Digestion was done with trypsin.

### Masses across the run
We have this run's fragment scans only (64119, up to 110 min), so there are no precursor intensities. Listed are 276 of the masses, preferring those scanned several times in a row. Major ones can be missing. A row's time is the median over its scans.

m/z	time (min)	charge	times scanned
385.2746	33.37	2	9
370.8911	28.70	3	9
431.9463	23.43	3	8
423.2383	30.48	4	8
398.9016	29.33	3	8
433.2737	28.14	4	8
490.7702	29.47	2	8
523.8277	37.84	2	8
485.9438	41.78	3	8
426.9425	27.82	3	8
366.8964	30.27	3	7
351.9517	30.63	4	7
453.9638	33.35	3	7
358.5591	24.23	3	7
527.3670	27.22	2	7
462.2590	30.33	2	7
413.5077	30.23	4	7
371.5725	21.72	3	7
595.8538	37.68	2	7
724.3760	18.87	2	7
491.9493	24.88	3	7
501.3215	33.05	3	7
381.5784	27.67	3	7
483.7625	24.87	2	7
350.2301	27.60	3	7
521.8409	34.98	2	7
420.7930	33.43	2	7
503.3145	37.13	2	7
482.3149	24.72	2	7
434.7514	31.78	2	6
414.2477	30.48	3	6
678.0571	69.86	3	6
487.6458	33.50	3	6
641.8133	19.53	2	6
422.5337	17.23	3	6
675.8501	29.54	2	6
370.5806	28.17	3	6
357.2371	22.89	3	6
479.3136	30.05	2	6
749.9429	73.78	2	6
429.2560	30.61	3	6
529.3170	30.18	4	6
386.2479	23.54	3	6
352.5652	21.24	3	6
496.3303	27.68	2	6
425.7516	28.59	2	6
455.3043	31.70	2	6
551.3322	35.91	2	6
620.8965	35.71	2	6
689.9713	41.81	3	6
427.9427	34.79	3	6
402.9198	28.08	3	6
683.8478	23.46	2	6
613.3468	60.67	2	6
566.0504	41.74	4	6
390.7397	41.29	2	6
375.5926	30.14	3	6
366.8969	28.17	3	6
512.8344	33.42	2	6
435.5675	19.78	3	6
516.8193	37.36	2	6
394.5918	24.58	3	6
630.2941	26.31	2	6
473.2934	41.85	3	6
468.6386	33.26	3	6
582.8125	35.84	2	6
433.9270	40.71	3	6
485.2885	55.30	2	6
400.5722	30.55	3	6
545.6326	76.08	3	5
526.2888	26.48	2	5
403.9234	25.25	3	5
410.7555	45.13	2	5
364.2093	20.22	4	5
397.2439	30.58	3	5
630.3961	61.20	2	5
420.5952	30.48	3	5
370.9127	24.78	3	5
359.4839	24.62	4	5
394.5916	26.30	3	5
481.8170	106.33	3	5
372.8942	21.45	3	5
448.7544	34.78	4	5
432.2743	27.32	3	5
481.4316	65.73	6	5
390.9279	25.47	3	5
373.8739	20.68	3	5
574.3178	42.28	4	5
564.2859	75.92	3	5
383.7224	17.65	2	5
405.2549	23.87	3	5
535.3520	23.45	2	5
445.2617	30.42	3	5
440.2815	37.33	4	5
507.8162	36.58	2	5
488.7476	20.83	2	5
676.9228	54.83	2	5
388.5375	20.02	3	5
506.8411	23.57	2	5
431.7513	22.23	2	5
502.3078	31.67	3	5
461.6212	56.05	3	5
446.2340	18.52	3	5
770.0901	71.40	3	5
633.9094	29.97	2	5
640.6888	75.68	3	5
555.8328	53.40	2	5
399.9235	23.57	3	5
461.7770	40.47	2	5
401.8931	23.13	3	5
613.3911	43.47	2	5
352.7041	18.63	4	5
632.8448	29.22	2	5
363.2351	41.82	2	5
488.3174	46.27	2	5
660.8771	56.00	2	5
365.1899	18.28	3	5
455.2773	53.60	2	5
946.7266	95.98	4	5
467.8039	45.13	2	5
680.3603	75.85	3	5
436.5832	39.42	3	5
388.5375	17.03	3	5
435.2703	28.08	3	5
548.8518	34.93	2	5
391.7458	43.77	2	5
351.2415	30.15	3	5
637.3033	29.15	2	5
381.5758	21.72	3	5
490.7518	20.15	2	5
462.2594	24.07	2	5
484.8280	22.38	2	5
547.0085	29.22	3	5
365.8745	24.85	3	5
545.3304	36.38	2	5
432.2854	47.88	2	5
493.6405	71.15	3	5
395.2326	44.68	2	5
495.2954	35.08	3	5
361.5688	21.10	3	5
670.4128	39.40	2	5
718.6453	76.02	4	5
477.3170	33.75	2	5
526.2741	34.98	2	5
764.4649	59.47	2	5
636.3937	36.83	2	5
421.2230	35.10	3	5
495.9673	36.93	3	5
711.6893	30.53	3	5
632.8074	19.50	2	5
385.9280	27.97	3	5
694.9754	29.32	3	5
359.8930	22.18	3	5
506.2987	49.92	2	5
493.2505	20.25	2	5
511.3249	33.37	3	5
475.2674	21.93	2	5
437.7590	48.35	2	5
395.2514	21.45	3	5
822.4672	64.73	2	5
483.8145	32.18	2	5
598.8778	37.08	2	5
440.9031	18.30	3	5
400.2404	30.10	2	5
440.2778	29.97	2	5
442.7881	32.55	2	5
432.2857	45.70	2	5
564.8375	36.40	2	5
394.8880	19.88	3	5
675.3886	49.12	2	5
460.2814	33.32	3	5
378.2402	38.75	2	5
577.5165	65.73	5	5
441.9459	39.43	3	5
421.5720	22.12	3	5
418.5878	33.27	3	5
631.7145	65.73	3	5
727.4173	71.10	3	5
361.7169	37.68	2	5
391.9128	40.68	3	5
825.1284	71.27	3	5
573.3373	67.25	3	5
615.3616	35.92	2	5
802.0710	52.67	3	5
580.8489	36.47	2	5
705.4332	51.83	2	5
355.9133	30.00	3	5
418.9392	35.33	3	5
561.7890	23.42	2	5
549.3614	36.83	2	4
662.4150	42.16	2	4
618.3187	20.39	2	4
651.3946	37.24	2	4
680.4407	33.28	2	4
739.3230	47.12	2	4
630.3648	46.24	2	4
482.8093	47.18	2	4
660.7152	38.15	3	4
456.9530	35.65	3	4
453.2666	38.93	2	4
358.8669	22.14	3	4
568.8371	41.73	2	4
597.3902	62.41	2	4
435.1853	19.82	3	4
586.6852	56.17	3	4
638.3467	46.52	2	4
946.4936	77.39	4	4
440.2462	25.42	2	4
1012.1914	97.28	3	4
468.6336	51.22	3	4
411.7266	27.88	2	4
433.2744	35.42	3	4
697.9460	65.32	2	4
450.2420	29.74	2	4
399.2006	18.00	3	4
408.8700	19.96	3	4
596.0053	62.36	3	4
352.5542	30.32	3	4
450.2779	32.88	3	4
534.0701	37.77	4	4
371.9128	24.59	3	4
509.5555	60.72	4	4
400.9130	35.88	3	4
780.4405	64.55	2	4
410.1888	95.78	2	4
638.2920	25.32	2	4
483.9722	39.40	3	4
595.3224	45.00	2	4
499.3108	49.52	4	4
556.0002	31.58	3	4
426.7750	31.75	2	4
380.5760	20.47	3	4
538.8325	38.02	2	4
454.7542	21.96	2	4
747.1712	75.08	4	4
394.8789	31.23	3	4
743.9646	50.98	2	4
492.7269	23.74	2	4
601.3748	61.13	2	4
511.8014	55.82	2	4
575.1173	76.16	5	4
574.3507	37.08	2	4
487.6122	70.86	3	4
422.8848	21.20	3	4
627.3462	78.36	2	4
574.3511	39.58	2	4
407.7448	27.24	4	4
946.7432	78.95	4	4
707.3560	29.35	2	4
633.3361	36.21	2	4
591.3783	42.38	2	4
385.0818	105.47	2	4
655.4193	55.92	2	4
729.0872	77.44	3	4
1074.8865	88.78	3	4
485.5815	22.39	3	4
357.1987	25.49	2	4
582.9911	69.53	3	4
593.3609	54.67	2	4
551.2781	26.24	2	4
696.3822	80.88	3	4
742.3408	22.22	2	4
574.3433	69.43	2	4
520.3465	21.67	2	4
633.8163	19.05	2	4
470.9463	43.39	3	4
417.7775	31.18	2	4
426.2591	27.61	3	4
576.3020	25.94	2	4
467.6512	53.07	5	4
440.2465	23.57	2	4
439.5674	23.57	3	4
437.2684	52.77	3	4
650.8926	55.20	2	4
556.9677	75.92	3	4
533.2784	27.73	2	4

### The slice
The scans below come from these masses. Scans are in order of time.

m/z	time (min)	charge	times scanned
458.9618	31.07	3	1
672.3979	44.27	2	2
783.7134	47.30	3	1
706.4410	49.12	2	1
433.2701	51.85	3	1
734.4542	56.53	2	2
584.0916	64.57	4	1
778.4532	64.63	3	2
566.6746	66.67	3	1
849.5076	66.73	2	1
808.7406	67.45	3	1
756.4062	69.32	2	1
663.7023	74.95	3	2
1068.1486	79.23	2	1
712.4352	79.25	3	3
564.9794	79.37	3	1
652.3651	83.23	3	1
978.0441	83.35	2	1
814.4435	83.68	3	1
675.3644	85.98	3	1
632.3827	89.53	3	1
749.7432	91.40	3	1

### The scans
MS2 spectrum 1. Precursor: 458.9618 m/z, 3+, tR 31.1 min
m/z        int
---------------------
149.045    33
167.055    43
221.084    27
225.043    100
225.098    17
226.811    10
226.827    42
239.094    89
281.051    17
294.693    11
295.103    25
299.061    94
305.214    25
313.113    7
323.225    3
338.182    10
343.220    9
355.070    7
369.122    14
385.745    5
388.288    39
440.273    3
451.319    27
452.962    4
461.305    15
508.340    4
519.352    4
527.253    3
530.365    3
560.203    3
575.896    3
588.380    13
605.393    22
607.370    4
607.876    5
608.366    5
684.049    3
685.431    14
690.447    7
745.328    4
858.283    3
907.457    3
Putative peptide: SHLK(+304.21)PGK(+304.21)
Estimated probability: 85%
Matched peaks: {"b2": 225.098, "whole tag": 305.214, "b3": 338.182, "b4++": 385.745, "y1": 451.319, "precursor-H2O+++": 452.962, "y2": 508.340, "y4++": 519.352, "y5++": 575.896, "y3": 605.393}

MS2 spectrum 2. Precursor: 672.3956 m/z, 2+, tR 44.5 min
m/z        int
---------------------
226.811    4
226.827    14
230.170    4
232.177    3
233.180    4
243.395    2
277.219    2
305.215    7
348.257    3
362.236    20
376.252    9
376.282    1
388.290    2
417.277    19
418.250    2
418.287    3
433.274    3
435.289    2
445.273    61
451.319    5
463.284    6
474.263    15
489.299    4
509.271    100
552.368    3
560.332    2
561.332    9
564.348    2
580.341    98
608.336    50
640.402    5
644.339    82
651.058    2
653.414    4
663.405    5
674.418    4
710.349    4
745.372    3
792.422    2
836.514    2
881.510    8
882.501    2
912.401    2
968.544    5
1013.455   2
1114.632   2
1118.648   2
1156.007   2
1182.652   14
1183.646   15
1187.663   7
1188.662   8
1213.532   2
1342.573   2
Putative peptide: (+304.21)-ASPMTTK(+304.21)
Estimated probability: 99%
Matched peaks: {"whole tag": 305.215, "a1": 348.257, "b1": 376.252, "a2": 435.289, "b2-H2O": 445.273, "y1": 451.319, "b2": 463.284, "y2": 552.368, "b3": 560.332, "y3": 653.414, "b5": 792.422, "y5": 881.510, "y6": 968.544}

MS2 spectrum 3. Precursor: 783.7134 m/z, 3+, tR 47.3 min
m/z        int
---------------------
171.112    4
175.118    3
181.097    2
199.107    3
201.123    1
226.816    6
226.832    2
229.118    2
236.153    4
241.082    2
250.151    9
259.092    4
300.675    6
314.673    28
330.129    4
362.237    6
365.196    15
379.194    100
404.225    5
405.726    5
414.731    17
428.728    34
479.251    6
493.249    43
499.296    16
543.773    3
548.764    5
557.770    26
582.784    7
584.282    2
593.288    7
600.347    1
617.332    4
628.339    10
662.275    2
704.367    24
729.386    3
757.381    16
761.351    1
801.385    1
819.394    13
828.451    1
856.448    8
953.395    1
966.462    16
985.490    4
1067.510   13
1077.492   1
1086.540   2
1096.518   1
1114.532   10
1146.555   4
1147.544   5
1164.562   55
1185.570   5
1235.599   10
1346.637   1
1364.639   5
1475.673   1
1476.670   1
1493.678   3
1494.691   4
Putative peptide: (+304.21)-GHEEVEEAPTFDSNVTQR
Estimated probability: 99%
Matched peaks: {"int(PT-CO)": 171.112, "y1": 175.118, "int(PT-H2O)": 181.097, "int(PT)": 199.107, "int(VT)": 201.123, "int(EV)": 229.118, "int(EE-H2O)": 241.082, "b2++": 250.151, "int(EE)": 259.092, "b3++": 314.673, "int(EEA)": 330.129, "b1": 362.237, "b4++": 379.194, "y3": 404.225, "b5++": 428.728, "b6++": 493.249, "b2": 499.296, "b7-H2O++": 548.764, "b7++": 557.770, "y10++": 582.784, "b8-H2O++": 584.282, "b8++": 593.288, "a3": 600.347, "y5": 617.332, "b3": 628.339, "int(PTFDSN)": 662.275, "y6": 704.367, "a4": 729.386, "b4": 757.381, "y7-H2O": 801.385, "y7": 819.394, "a5": 828.451, "b5": 856.448, "y8": 966.462, "b6": 985.490, "y9": 1067.510, "a7": 1086.540, "b7-H2O": 1096.518, "b7": 1114.532, "y10-H2O": 1146.555, "y10-NH3": 1147.544, "y10": 1164.562, "b8": 1185.570, "y11": 1235.599, "y12-H2O": 1346.637, "y12": 1364.639, "y13-H2O": 1475.673, "y13-NH3": 1476.670, "y13": 1493.678, "y13 13C": 1494.691}

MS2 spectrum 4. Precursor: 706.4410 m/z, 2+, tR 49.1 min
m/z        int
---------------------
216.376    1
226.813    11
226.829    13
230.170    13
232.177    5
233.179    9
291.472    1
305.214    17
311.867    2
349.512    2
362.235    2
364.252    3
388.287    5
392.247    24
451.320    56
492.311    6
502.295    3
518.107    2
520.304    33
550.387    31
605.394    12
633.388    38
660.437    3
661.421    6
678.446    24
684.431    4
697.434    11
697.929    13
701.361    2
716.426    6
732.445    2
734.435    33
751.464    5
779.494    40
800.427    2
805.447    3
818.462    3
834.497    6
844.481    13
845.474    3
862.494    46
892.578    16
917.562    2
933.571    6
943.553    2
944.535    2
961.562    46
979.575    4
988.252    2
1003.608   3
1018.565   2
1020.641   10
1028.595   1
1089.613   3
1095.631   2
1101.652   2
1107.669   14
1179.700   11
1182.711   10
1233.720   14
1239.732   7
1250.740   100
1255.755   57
Putative peptide: (+304.21)-SQLTQVK(+304.21)
Estimated probability: 98%
Matched peaks: {"whole tag": 305.214, "a1": 364.252, "b1": 392.247, "y1": 451.320, "a2": 492.311, "b2-H2O": 502.295, "b2": 520.304, "y2": 550.387, "a3": 605.394, "b3": 633.388, "y3-H2O": 660.437, "y3-NH3": 661.421, "y3": 678.446, "precursor-H2O++": 697.434, "precursor-NH3++": 697.929, "b4-H2O": 716.426, "b4": 734.435, "y4": 779.494, "a5": 834.497, "b5-H2O": 844.481, "b5-NH3": 845.474, "b5": 862.494, "y5": 892.578, "a6": 933.571, "b6-H2O": 943.553, "b6-NH3": 944.535, "b6": 961.562, "y6-NH3": 1003.608, "y6": 1020.641}

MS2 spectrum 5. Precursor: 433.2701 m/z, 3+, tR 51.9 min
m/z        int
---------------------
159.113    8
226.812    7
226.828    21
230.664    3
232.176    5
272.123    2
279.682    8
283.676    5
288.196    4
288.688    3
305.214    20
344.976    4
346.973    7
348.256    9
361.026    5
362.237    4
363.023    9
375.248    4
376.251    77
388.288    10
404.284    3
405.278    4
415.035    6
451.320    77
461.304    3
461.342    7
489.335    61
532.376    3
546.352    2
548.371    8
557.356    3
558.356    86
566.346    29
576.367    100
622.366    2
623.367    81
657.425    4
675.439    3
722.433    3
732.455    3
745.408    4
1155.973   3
Putative peptide: (+304.21)-AISVGDK(+304.21)
Estimated probability: 98%
Matched peaks: {"int(VGD)": 272.123, "y2++": 283.676, "whole tag": 305.214, "a1": 348.256, "b1": 376.251, "y1": 451.320, "a2": 461.342, "b2": 489.335, "a3": 548.371, "b3-H2O": 558.356, "y2": 566.346, "b3": 576.367, "y3": 623.367, "b4-H2O": 657.425, "b4": 675.439, "y4": 722.433, "b5": 732.455}

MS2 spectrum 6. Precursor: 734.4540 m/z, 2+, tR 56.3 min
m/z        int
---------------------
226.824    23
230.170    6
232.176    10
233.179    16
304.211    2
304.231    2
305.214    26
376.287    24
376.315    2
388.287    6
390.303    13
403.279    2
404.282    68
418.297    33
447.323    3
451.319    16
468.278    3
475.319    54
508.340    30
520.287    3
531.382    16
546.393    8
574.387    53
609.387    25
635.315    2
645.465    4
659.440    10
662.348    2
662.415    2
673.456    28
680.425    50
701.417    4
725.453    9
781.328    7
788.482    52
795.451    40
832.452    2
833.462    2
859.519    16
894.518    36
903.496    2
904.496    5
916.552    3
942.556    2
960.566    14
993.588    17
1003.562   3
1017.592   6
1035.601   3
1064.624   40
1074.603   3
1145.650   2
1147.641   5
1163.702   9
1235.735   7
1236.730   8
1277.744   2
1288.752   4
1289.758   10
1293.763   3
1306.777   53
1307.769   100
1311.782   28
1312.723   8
Putative peptide: (+304.21)-VAVVDATGK(+304.21)
Estimated probability: 99%
Matched peaks: {"whole tag": 305.214, "a1": 376.287, "b1": 404.282, "a2": 447.323, "y1": 451.319, "b2": 475.319, "y2": 508.340, "a3": 546.393, "b3": 574.387, "y3": 609.387, "a4": 645.465, "y4-H2O": 662.415, "b4": 673.456, "y4": 680.425, "precursor-H2O++": 725.453, "b5": 788.482, "y5": 795.451, "b6": 859.519, "y6": 894.518, "b7-H2O": 942.556, "b7": 960.566, "y7": 993.588, "b8": 1017.592, "y8": 1064.624}

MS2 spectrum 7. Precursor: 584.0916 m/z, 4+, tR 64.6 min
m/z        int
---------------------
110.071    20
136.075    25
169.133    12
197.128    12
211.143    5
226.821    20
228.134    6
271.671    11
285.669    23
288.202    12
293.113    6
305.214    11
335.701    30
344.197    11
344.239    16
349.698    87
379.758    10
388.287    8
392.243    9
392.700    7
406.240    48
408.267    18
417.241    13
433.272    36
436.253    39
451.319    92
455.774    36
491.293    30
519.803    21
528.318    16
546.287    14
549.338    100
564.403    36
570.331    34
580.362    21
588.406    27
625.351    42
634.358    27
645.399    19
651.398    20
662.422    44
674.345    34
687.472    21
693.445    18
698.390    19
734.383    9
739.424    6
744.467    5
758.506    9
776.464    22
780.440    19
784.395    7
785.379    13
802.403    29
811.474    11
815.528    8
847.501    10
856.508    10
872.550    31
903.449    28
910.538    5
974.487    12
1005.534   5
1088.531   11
Putative peptide: (+304.21)-AQGHIVAGQTPLYEIK(+304.21)
Estimated probability: 98%
Matched peaks: {"Imm-H": 110.071, "Imm-Y": 136.075, "int(VAG)": 228.134, "whole tag": 305.214, "b4++": 349.698, "b5++": 406.240, "y1": 451.319, "b6++": 455.774, "b7++": 491.293, "b8++": 519.803, "y2": 564.403, "b10-H2O++": 625.351, "b10++": 634.358, "y3": 693.445, "b4": 698.390, "b12++": 739.424, "b5": 811.474, "y4": 856.508, "b6": 910.538}
Looks chimeric with: (+304.21)-MLINATQQEELR/3 at m/z 583.99, with y2 288.202, y4 546.287, b2 549.338, b3 662.422, y5 674.345, b4 776.464, y6 802.403, b5 847.501, y7 903.449, y8 974.487, y9 1088.531

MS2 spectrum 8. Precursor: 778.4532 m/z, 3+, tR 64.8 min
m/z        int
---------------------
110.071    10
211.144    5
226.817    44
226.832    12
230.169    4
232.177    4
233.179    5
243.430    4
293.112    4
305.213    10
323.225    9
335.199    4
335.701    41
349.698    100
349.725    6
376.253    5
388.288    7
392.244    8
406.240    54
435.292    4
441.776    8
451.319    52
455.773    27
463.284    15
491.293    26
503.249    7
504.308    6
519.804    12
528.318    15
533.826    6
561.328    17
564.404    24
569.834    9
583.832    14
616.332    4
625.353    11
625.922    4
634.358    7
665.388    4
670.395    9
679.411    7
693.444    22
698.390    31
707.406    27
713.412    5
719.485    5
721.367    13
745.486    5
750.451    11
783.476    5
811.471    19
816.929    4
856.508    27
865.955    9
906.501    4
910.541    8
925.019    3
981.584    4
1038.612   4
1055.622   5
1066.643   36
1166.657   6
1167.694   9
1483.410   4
Same neutral mass as scan 7, in a different charge state and at about the same time. Recurring here: that scan's b6++, b7++, b8++, b10++, y1, y2, y3 and y4.
Putative peptide: (+304.21)-AQGHIVAGQTPLYEIK(+304.21)
Estimated probability: 99%
Matched peaks: {"Imm-H": 110.071, "int(PL)": 211.144, "int(YE)": 293.112, "whole tag": 305.213, "b4++": 349.698, "b1": 376.253, "b5++": 406.240, "y1": 451.319, "b6++": 455.773, "b7++": 491.293, "int(PLYE)": 503.249, "b2": 504.308, "b8++": 519.804, "y6++": 533.826, "b3": 561.328, "y2": 564.404, "b9++": 583.832, "int(PLYEI)": 616.332, "b10-H2O++": 625.353, "b10++": 634.358, "a4": 670.395, "y3": 693.444, "b4": 698.390, "a5": 783.476, "b5": 811.471, "y4": 856.508, "b6": 910.541, "b7": 981.584, "y6": 1066.643, "b9": 1166.657, "y7": 1167.694}

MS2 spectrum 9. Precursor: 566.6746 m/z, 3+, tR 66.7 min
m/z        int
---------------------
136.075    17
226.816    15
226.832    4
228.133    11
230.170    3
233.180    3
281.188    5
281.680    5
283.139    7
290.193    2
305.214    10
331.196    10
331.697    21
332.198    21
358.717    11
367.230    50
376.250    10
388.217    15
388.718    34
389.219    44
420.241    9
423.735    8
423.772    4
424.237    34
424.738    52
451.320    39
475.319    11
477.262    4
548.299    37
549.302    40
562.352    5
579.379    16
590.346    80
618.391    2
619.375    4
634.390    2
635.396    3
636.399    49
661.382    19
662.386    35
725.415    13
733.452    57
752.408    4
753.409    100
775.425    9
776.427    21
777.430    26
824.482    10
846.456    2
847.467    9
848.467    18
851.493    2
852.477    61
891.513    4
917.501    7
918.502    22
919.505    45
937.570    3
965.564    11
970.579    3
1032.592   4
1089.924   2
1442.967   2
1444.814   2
Putative peptide: (+304.21)-AVDYVLPGQK(+304.21)
Estimated probability: 99%
Matched peaks: {"Imm-Y": 136.075, "y2-NH3++": 281.680, "int(PGQ)": 283.139, "y2++": 290.193, "whole tag": 305.214, "y4-NH3++": 358.717, "y4++": 367.230, "b1": 376.250, "y5++": 423.772, "y1": 451.320, "b2": 475.319, "a3": 562.352, "y2": 579.379, "b3": 590.346, "y3-H2O": 618.391, "y3-NH3": 619.375, "y3": 636.399, "a4": 725.415, "y4": 733.452, "b4": 753.409, "a5": 824.482, "b5": 852.477, "a6": 937.570, "b6": 965.564}

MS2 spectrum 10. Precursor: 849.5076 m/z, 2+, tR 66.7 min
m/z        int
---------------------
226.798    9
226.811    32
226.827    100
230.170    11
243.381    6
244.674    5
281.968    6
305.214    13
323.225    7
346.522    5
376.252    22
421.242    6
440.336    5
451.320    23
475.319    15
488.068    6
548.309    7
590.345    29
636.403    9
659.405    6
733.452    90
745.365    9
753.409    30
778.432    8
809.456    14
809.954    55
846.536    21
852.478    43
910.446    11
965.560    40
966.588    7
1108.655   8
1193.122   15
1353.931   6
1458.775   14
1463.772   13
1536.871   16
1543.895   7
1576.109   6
The same neutral mass as scan 9, in a different charge state and at about the same time. Recurring here: that scan's b2, b3, b4, b5, b6, y1, y3 and y4.
Putative peptide: (+304.21)-AVDYVLPGQK(+304.21)
Estimated probability: 99%
Matched peaks: {"whole tag": 305.214, "b1": 376.252, "y1": 451.320, "b2": 475.319, "b3": 590.345, "y3": 636.403, "y4": 733.452, "b4": 753.409, "y5": 846.536, "b5": 852.478, "b6": 965.560, "y7": 1108.655}

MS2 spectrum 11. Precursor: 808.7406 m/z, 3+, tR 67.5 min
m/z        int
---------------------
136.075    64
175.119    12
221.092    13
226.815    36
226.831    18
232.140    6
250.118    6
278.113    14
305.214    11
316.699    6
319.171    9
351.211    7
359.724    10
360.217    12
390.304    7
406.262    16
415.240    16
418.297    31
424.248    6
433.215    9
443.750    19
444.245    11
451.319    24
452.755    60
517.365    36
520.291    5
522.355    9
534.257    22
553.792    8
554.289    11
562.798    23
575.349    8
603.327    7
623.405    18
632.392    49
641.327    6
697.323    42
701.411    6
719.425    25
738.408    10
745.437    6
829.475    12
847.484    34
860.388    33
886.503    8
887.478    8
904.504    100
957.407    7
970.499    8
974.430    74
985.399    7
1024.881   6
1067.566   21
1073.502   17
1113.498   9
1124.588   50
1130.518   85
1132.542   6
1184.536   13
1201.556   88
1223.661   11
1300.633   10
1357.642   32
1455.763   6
Putative peptide: (+304.21)-LVDSQGYGVAGVNYYTNSGR
Estimated probability: 99%
Matched peaks: {"Imm-Y": 136.075, "y1": 175.119, "int(GY)": 221.092, "y2": 232.140, "int(NY-CO)": 250.118, "int(NY)": 278.113, "whole tag": 305.214, "y3": 319.171, "a1": 390.304, "b1": 418.297, "y4": 433.215, "b2": 517.365, "y5": 534.257, "b3": 632.392, "y6": 697.323, "b4-H2O": 701.411, "b4": 719.425, "b5-H2O": 829.475, "b5": 847.484, "y7": 860.388, "b6-NH3": 887.478, "b6": 904.504, "y8-NH3": 957.407, "y8": 974.430, "b7": 1067.566, "y9": 1073.502, "y10-NH3": 1113.498, "b8": 1124.588, "y10": 1130.518, "y11-NH3": 1184.536, "y11": 1201.556, "b9": 1223.661, "y12": 1300.633, "y13": 1357.642}

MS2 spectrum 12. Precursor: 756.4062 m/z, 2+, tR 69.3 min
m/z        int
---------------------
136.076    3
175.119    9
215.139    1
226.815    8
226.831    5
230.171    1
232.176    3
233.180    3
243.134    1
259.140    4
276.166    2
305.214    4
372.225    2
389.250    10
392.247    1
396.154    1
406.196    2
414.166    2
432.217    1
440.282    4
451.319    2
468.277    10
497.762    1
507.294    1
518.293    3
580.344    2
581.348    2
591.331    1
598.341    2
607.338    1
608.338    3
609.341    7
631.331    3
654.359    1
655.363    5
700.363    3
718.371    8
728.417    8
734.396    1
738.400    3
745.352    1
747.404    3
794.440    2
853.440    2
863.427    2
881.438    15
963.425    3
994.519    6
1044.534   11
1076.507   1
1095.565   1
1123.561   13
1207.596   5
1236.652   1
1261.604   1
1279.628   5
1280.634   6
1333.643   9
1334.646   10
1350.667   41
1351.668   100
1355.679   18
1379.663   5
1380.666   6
Putative peptide: (+304.21)-YYSYIEITR
Estimated probability: 99%
Matched peaks: {"Imm-Y": 136.076, "y1": 175.119, "y2-NH3": 259.140, "y2": 276.166, "whole tag": 305.214, "y3-NH3": 372.225, "y3": 389.250, "int(YSY-H2O)": 396.154, "int(YIE)": 406.196, "int(YSY)": 414.166, "a1": 440.282, "b1": 468.277, "y4": 518.293, "b3-H2O": 700.363, "b3": 718.371, "precursor-H2O++": 747.404, "y6": 794.440, "a4": 853.440, "b4-H2O": 863.427, "b4": 881.438, "b5": 994.519, "y8": 1044.534, "a6": 1095.565, "b6": 1123.561, "b7": 1236.652}

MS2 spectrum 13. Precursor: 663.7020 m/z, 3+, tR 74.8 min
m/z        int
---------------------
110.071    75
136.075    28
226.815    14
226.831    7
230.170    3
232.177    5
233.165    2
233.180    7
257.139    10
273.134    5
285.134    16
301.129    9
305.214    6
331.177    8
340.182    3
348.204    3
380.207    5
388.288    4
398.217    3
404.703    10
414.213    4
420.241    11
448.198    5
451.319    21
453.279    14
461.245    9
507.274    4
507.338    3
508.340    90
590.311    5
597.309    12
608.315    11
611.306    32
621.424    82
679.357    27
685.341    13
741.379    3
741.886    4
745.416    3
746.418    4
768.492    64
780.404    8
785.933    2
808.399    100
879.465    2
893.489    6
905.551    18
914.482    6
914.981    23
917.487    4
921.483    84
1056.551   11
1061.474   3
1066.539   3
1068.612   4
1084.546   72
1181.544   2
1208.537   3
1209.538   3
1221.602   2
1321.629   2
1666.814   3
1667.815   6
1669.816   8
Putative peptide: (+304.21)-DSTAELYHFIGK(+304.21)
Estimated probability: 99%
Matched peaks: {"Imm-H": 110.071, "Imm-Y": 136.075, "int(HF-CO)": 257.139, "int(YH-CO)": 273.134, "int(HF)": 285.134, "int(YH)": 301.129, "whole tag": 305.214, "int(HFI)": 398.217, "int(LYH)": 414.213, "b1": 420.241, "int(YHF)": 448.198, "y1": 451.319, "y5++": 453.279, "b2": 507.274, "y2": 508.340, "b3-H2O": 590.311, "b3": 608.315, "b8++": 611.306, "y3": 621.424, "b4": 679.357, "b10++": 741.379, "b10++ 13C": 741.886, "y4": 768.492, "a5": 780.404, "b5": 808.399, "a6": 893.489, "y5": 905.551, "b6": 921.483, "a7": 1056.551, "b7-H2O": 1066.539, "y6": 1068.612, "b7": 1084.546, "b8": 1221.602}

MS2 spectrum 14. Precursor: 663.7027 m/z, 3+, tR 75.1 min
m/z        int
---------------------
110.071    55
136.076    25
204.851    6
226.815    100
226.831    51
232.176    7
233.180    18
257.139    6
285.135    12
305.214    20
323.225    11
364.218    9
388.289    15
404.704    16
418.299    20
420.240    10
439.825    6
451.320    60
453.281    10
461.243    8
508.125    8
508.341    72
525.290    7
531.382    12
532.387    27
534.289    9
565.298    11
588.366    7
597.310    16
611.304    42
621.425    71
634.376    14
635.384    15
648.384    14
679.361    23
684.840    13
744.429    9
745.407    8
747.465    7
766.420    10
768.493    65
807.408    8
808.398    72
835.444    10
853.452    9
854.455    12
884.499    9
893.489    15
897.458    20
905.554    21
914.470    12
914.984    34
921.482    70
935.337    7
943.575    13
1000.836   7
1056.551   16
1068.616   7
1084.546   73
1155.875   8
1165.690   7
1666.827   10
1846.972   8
The same precursor as scan 13 and at about the same time. Recurring here: scan 13's b8++, y1, y2, y3, y4, y5, y5++ and y6.
Putative peptide: (+304.21)-DSTAELYHFIGK(+304.21)
Estimated probability: 99%
Matched peaks: {"Imm-H": 110.071, "Imm-Y": 136.076, "int(HF-CO)": 257.139, "int(HF)": 285.135, "whole tag": 305.214, "b1": 420.240, "y1": 451.320, "y5++": 453.281, "y2": 508.341, "b8++": 611.304, "y3": 621.425, "b4": 679.361, "b9++": 684.840, "y4": 768.493, "b5": 808.398, "a6": 893.489, "y5": 905.554, "b6": 921.482, "a7": 1056.551, "y6": 1068.616, "b7": 1084.546}

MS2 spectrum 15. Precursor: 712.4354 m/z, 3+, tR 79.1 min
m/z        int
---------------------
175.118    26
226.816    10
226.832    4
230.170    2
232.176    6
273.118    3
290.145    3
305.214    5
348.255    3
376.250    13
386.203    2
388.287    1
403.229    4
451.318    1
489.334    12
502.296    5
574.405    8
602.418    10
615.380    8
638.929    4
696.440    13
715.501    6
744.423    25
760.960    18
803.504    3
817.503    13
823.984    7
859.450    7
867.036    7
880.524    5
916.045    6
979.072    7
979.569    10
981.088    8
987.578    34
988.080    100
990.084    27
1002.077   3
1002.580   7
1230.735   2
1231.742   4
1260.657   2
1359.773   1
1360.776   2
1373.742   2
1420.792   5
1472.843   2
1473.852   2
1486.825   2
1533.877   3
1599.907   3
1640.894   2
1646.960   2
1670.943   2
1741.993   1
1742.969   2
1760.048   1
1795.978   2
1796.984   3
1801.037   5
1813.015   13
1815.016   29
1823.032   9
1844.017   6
Putative peptide: (+304.21)-ALLLK(+304.21)EDEIVIDR
Estimated probability: 99%
Matched peaks: {"y1": 175.118, "y2-NH3": 273.118, "y2": 290.145, "whole tag": 305.214, "a1": 348.255, "b1": 376.250, "y3-NH3": 386.203, "y3": 403.229, "b2": 489.334, "y4": 502.296, "b5++": 574.405, "b3": 602.418, "y5": 615.380, "b6++": 638.929, "b7++": 696.440, "b4": 715.501, "y6": 744.423, "b8++": 760.960, "b9++": 817.503, "y11++": 823.984, "y7": 859.450, "b10++": 867.036, "y12++": 880.524, "b12++": 981.088, "y9": 1420.792, "y10": 1533.877, "y11": 1646.960, "y12": 1760.048}

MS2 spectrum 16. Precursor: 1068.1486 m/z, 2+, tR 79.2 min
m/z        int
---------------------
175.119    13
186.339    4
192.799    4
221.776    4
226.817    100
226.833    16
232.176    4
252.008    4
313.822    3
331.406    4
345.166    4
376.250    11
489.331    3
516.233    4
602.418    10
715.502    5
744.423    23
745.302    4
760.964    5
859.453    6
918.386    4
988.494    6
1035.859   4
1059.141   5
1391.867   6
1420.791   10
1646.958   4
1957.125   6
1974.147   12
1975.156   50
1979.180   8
The same neutral mass as scan 15, in a different charge state and at about the same time. Recurring here: that scan's b3, b4, b8++, y1, y6, y7, y9 and y11.
Putative peptide: (+304.21)-ALLLK(+304.21)EDEIVIDR
Estimated probability: 99%
Matched peaks: {"y1": 175.119, "b1": 376.250, "b2": 489.331, "b3": 602.418, "b4": 715.502, "y6": 744.423, "b8++": 760.964, "y7": 859.453, "y8": 988.494, "precursor-H2O++": 1059.141, "b7": 1391.867, "y9": 1420.791, "y11": 1646.958}

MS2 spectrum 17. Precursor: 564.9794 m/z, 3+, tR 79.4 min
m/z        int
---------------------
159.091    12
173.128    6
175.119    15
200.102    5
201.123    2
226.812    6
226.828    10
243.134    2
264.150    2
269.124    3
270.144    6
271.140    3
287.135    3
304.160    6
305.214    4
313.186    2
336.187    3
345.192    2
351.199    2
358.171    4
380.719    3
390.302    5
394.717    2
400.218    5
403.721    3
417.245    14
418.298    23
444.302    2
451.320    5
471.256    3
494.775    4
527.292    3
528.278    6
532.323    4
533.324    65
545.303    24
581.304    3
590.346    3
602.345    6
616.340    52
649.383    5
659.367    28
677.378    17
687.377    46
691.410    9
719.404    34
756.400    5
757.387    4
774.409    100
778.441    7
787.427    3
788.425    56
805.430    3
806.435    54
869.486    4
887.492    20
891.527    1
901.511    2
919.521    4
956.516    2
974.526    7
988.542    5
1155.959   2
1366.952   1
Putative peptide: (+304.21)-IDWSLSAAQLER
Estimated probability: 99%
Matched peaks: {"Imm-W": 159.091, "int(SL-CO)": 173.128, "y1": 175.119, "int(AQ)": 200.102, "int(SL)": 201.123, "int(LE)": 243.134, "y4-H2O++": 264.150, "int(AAQ)": 271.140, "y2-NH3": 287.135, "y2": 304.160, "whole tag": 305.214, "int(AQL)": 313.186, "int(SAAQ)": 358.171, "a1": 390.302, "y3-NH3": 400.218, "y3": 417.245, "b1": 418.298, "y4-H2O": 527.292, "y4-NH3": 528.278, "b2": 533.324, "y4": 545.303, "y5": 616.340, "y6": 687.377, "a3": 691.410, "b3": 719.404, "y7-H2O": 756.400, "y7-NH3": 757.387, "y7": 774.409, "a4": 778.441, "b4-H2O": 788.425, "b4": 806.435, "y8-H2O": 869.486, "y8": 887.492, "a5": 891.527, "b5-H2O": 901.511, "b5": 919.521, "y9-H2O": 956.516, "y9": 974.526, "b6-H2O": 988.542}

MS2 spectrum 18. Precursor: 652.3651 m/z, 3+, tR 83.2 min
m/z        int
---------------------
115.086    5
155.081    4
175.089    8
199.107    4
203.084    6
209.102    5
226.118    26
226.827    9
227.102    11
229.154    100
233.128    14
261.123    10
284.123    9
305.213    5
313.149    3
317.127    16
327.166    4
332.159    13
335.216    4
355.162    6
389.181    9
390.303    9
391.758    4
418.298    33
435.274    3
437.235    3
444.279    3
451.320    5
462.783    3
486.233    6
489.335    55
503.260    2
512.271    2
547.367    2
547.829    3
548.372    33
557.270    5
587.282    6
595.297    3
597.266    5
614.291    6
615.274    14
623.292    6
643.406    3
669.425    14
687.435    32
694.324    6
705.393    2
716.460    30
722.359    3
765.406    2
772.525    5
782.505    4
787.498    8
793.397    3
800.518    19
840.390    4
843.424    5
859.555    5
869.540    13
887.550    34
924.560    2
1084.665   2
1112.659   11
Putative peptide: (+304.21)-IAPTLSPQPYAGPEPL
Estimated probability: 99%
Matched peaks: {"int(GP)": 155.081, "int(PT)": 199.107, "int(PQ)": 226.118, "int(PE)": 227.102, "y2": 229.154, "int(PY-CO)": 233.128, "int(PY)": 261.123, "int(GPE)": 284.123, "whole tag": 305.213, "int(SPQ)": 313.149, "int(PYA)": 332.159, "int(AGPE)": 355.162, "int(QPY)": 389.181, "a1": 390.303, "b1": 418.298, "y4-H2O": 437.235, "int(PQPY)": 486.233, "b2": 489.335, "y5": 512.271, "int(PQPYA)": 557.270, "int(PQPYAG)": 614.291, "int(PYAGPE)": 615.274, "b4-H2O": 669.425, "b4": 687.435, "a5": 772.525, "b5-H2O": 782.505, "b5": 800.518, "y8": 843.424, "a6": 859.555, "b6-H2O": 869.540, "b6": 887.550, "a8": 1084.665, "b8": 1112.659}

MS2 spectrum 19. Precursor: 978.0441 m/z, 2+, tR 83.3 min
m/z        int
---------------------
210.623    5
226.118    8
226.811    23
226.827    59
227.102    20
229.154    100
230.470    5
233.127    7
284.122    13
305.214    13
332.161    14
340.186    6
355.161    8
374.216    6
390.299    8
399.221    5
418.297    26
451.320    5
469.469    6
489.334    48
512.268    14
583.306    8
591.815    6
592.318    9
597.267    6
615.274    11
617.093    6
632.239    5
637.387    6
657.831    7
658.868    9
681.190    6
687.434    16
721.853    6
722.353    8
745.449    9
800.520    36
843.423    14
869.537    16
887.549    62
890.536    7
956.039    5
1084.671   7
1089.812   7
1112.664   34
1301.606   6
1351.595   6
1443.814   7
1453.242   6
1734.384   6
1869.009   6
The same neutral mass as scan 18, in a different charge state and at about the same time. Shared peaks include scan 18's b2, b4, b5, b6, b8, y2, y5 and y8.
Putative peptide: (+304.21)-IAPTLSPQPYAGPEPL
Estimated probability: 99%
Matched peaks: {"int(PQ)": 226.118, "int(PE)": 227.102, "y2": 229.154, "int(GPE)": 284.122, "whole tag": 305.214, "int(PYA)": 332.161, "y3-H2O": 340.186, "int(AGPE)": 355.161, "a1": 390.299, "int(PTLS)": 399.221, "b1": 418.297, "b2": 489.334, "y5": 512.268, "y6": 583.306, "int(PYAGPE)": 615.274, "b4": 687.434, "b5": 800.520, "y8": 843.423, "b6-H2O": 869.537, "b6": 887.549, "a8": 1084.671, "b8": 1112.664, "b11": 1443.814}

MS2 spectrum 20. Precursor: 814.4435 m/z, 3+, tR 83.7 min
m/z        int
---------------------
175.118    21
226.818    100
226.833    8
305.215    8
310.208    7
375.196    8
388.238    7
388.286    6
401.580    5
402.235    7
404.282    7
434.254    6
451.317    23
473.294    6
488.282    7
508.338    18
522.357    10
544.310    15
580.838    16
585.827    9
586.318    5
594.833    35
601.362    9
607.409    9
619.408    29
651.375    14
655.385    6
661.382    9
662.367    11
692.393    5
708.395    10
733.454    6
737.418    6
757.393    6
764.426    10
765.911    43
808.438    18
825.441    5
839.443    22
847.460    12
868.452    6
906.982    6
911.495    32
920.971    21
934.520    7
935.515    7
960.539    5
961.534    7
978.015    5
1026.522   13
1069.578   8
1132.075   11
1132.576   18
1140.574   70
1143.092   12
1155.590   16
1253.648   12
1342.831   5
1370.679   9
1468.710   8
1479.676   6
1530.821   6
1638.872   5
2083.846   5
Putative peptide: (+304.21)-VRNEGLNTLNDFYLLAER
Estimated probability: 99%
Matched peaks: {"y1": 175.118, "whole tag": 305.215, "y3": 375.196, "b4++": 402.235, "b1": 404.282, "y4": 488.282, "b7++": 544.310, "b8-H2O++": 585.827, "b8-NH3++": 586.318, "b8++": 594.833, "y5": 601.362, "b9++": 651.375, "b10++": 708.395, "b11-NH3++": 757.393, "y6": 764.426, "b11++": 765.911, "precursor-H2O+++": 808.438, "b12++": 839.443, "y7": 911.495, "b13++": 920.971, "y8": 1026.522, "b16++": 1069.578, "y9": 1140.574, "y10": 1253.648, "b11": 1530.821}

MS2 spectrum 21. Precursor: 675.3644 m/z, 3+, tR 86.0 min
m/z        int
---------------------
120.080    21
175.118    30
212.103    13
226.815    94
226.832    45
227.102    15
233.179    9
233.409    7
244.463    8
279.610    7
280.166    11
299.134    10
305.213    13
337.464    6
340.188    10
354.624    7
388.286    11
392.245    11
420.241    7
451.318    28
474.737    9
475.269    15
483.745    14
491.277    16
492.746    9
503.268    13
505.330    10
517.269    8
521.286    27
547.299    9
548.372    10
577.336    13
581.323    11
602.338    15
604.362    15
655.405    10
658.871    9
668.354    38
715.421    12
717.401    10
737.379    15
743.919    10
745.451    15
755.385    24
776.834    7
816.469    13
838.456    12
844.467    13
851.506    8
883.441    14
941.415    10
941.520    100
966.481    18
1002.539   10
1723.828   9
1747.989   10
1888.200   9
Putative peptide: (+304.21)-SEFSQTVPELVAWAR
Estimated probability: 99%
Matched peaks: {"Imm-F": 120.080, "y1": 175.118, "whole tag": 305.213, "int(PEL)": 340.188, "b1": 392.245, "y4": 503.268, "b2": 521.286, "y5": 602.338, "b3": 668.354, "y6": 715.421, "b4-H2O": 737.379, "b4": 755.385, "y7": 844.467, "b5": 883.441, "y8": 941.520, "b6-H2O": 966.481}

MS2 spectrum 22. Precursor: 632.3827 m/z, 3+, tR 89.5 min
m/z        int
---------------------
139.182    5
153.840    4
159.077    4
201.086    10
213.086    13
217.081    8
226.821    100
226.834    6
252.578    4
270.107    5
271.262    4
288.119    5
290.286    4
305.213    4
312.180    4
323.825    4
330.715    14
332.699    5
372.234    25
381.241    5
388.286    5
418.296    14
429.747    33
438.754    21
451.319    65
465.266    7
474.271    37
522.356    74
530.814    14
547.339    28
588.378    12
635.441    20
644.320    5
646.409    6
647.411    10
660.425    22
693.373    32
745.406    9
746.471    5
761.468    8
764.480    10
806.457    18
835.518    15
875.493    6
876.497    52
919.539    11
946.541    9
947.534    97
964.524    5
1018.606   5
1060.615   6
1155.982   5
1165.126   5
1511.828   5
Putative peptide: (+304.21)-ELLTDNVIELK(+304.21)
Estimated probability: 70%
Other candidates: (+304.21)-LELTDNVIELK(+304.21) (5%)
The peaks leave doubt about the order of one residue pair.
Matched peaks, taking the likeliest candidate: {"whole tag": 305.213, "y1": 451.319, "b2": 547.339, "b3": 660.425, "b4": 761.468, "b5": 876.497}

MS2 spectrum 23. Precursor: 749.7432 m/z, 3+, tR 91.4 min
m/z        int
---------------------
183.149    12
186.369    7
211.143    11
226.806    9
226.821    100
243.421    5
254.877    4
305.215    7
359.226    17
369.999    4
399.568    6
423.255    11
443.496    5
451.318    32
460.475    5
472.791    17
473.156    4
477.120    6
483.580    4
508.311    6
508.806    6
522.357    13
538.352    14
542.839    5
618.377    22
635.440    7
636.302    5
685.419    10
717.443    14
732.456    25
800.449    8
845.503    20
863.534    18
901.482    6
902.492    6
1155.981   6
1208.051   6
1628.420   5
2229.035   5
Putative peptide: (+304.21)-ELAVQVAEAMTDFSK(+304.21)
Estimated probability: 99%
Matched peaks: {"whole tag": 305.215, "y1": 451.318, "y2": 538.352, "b3": 618.377, "y3": 685.419, "b4": 717.443, "y4": 800.449, "b5": 845.503, "y5": 901.482, "y5 13C": 902.492}

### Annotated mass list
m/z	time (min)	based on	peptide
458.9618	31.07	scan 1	SHLK(+304.21)PGK(+304.21)
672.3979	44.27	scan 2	(+304.21)-ASPMTTK(+304.21)
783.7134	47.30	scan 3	(+304.21)-GHEEVEEAPTFDSNVTQR
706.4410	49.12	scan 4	(+304.21)-SQLTQVK(+304.21)
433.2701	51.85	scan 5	(+304.21)-AISVGDK(+304.21)
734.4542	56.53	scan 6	(+304.21)-VAVVDATGK(+304.21)
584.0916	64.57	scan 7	(+304.21)-AQGHIVAGQTPLYEIK(+304.21)
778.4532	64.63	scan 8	(+304.21)-AQGHIVAGQTPLYEIK(+304.21)
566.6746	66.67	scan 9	(+304.21)-AVDYVLPGQK(+304.21)
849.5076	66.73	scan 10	(+304.21)-AVDYVLPGQK(+304.21)
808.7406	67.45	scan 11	(+304.21)-LVDSQGYGVAGVNYYTNSGR
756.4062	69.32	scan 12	(+304.21)-YYSYIEITR
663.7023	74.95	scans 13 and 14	(+304.21)-DSTAELYHFIGK(+304.21)
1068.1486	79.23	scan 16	(+304.21)-ALLLK(+304.21)EDEIVIDR
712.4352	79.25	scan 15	(+304.21)-ALLLK(+304.21)EDEIVIDR
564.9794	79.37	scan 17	(+304.21)-IDWSLSAAQLER
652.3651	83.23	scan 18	(+304.21)-IAPTLSPQPYAGPEPL
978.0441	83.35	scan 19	(+304.21)-IAPTLSPQPYAGPEPL
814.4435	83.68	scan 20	(+304.21)-VRNEGLNTLNDFYLLAER
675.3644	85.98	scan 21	(+304.21)-SEFSQTVPELVAWAR
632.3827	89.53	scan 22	(+304.21)-ELLTDNVIELK(+304.21) (uncertain)
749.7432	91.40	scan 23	(+304.21)-ELAVQVAEAMTDFSK(+304.21)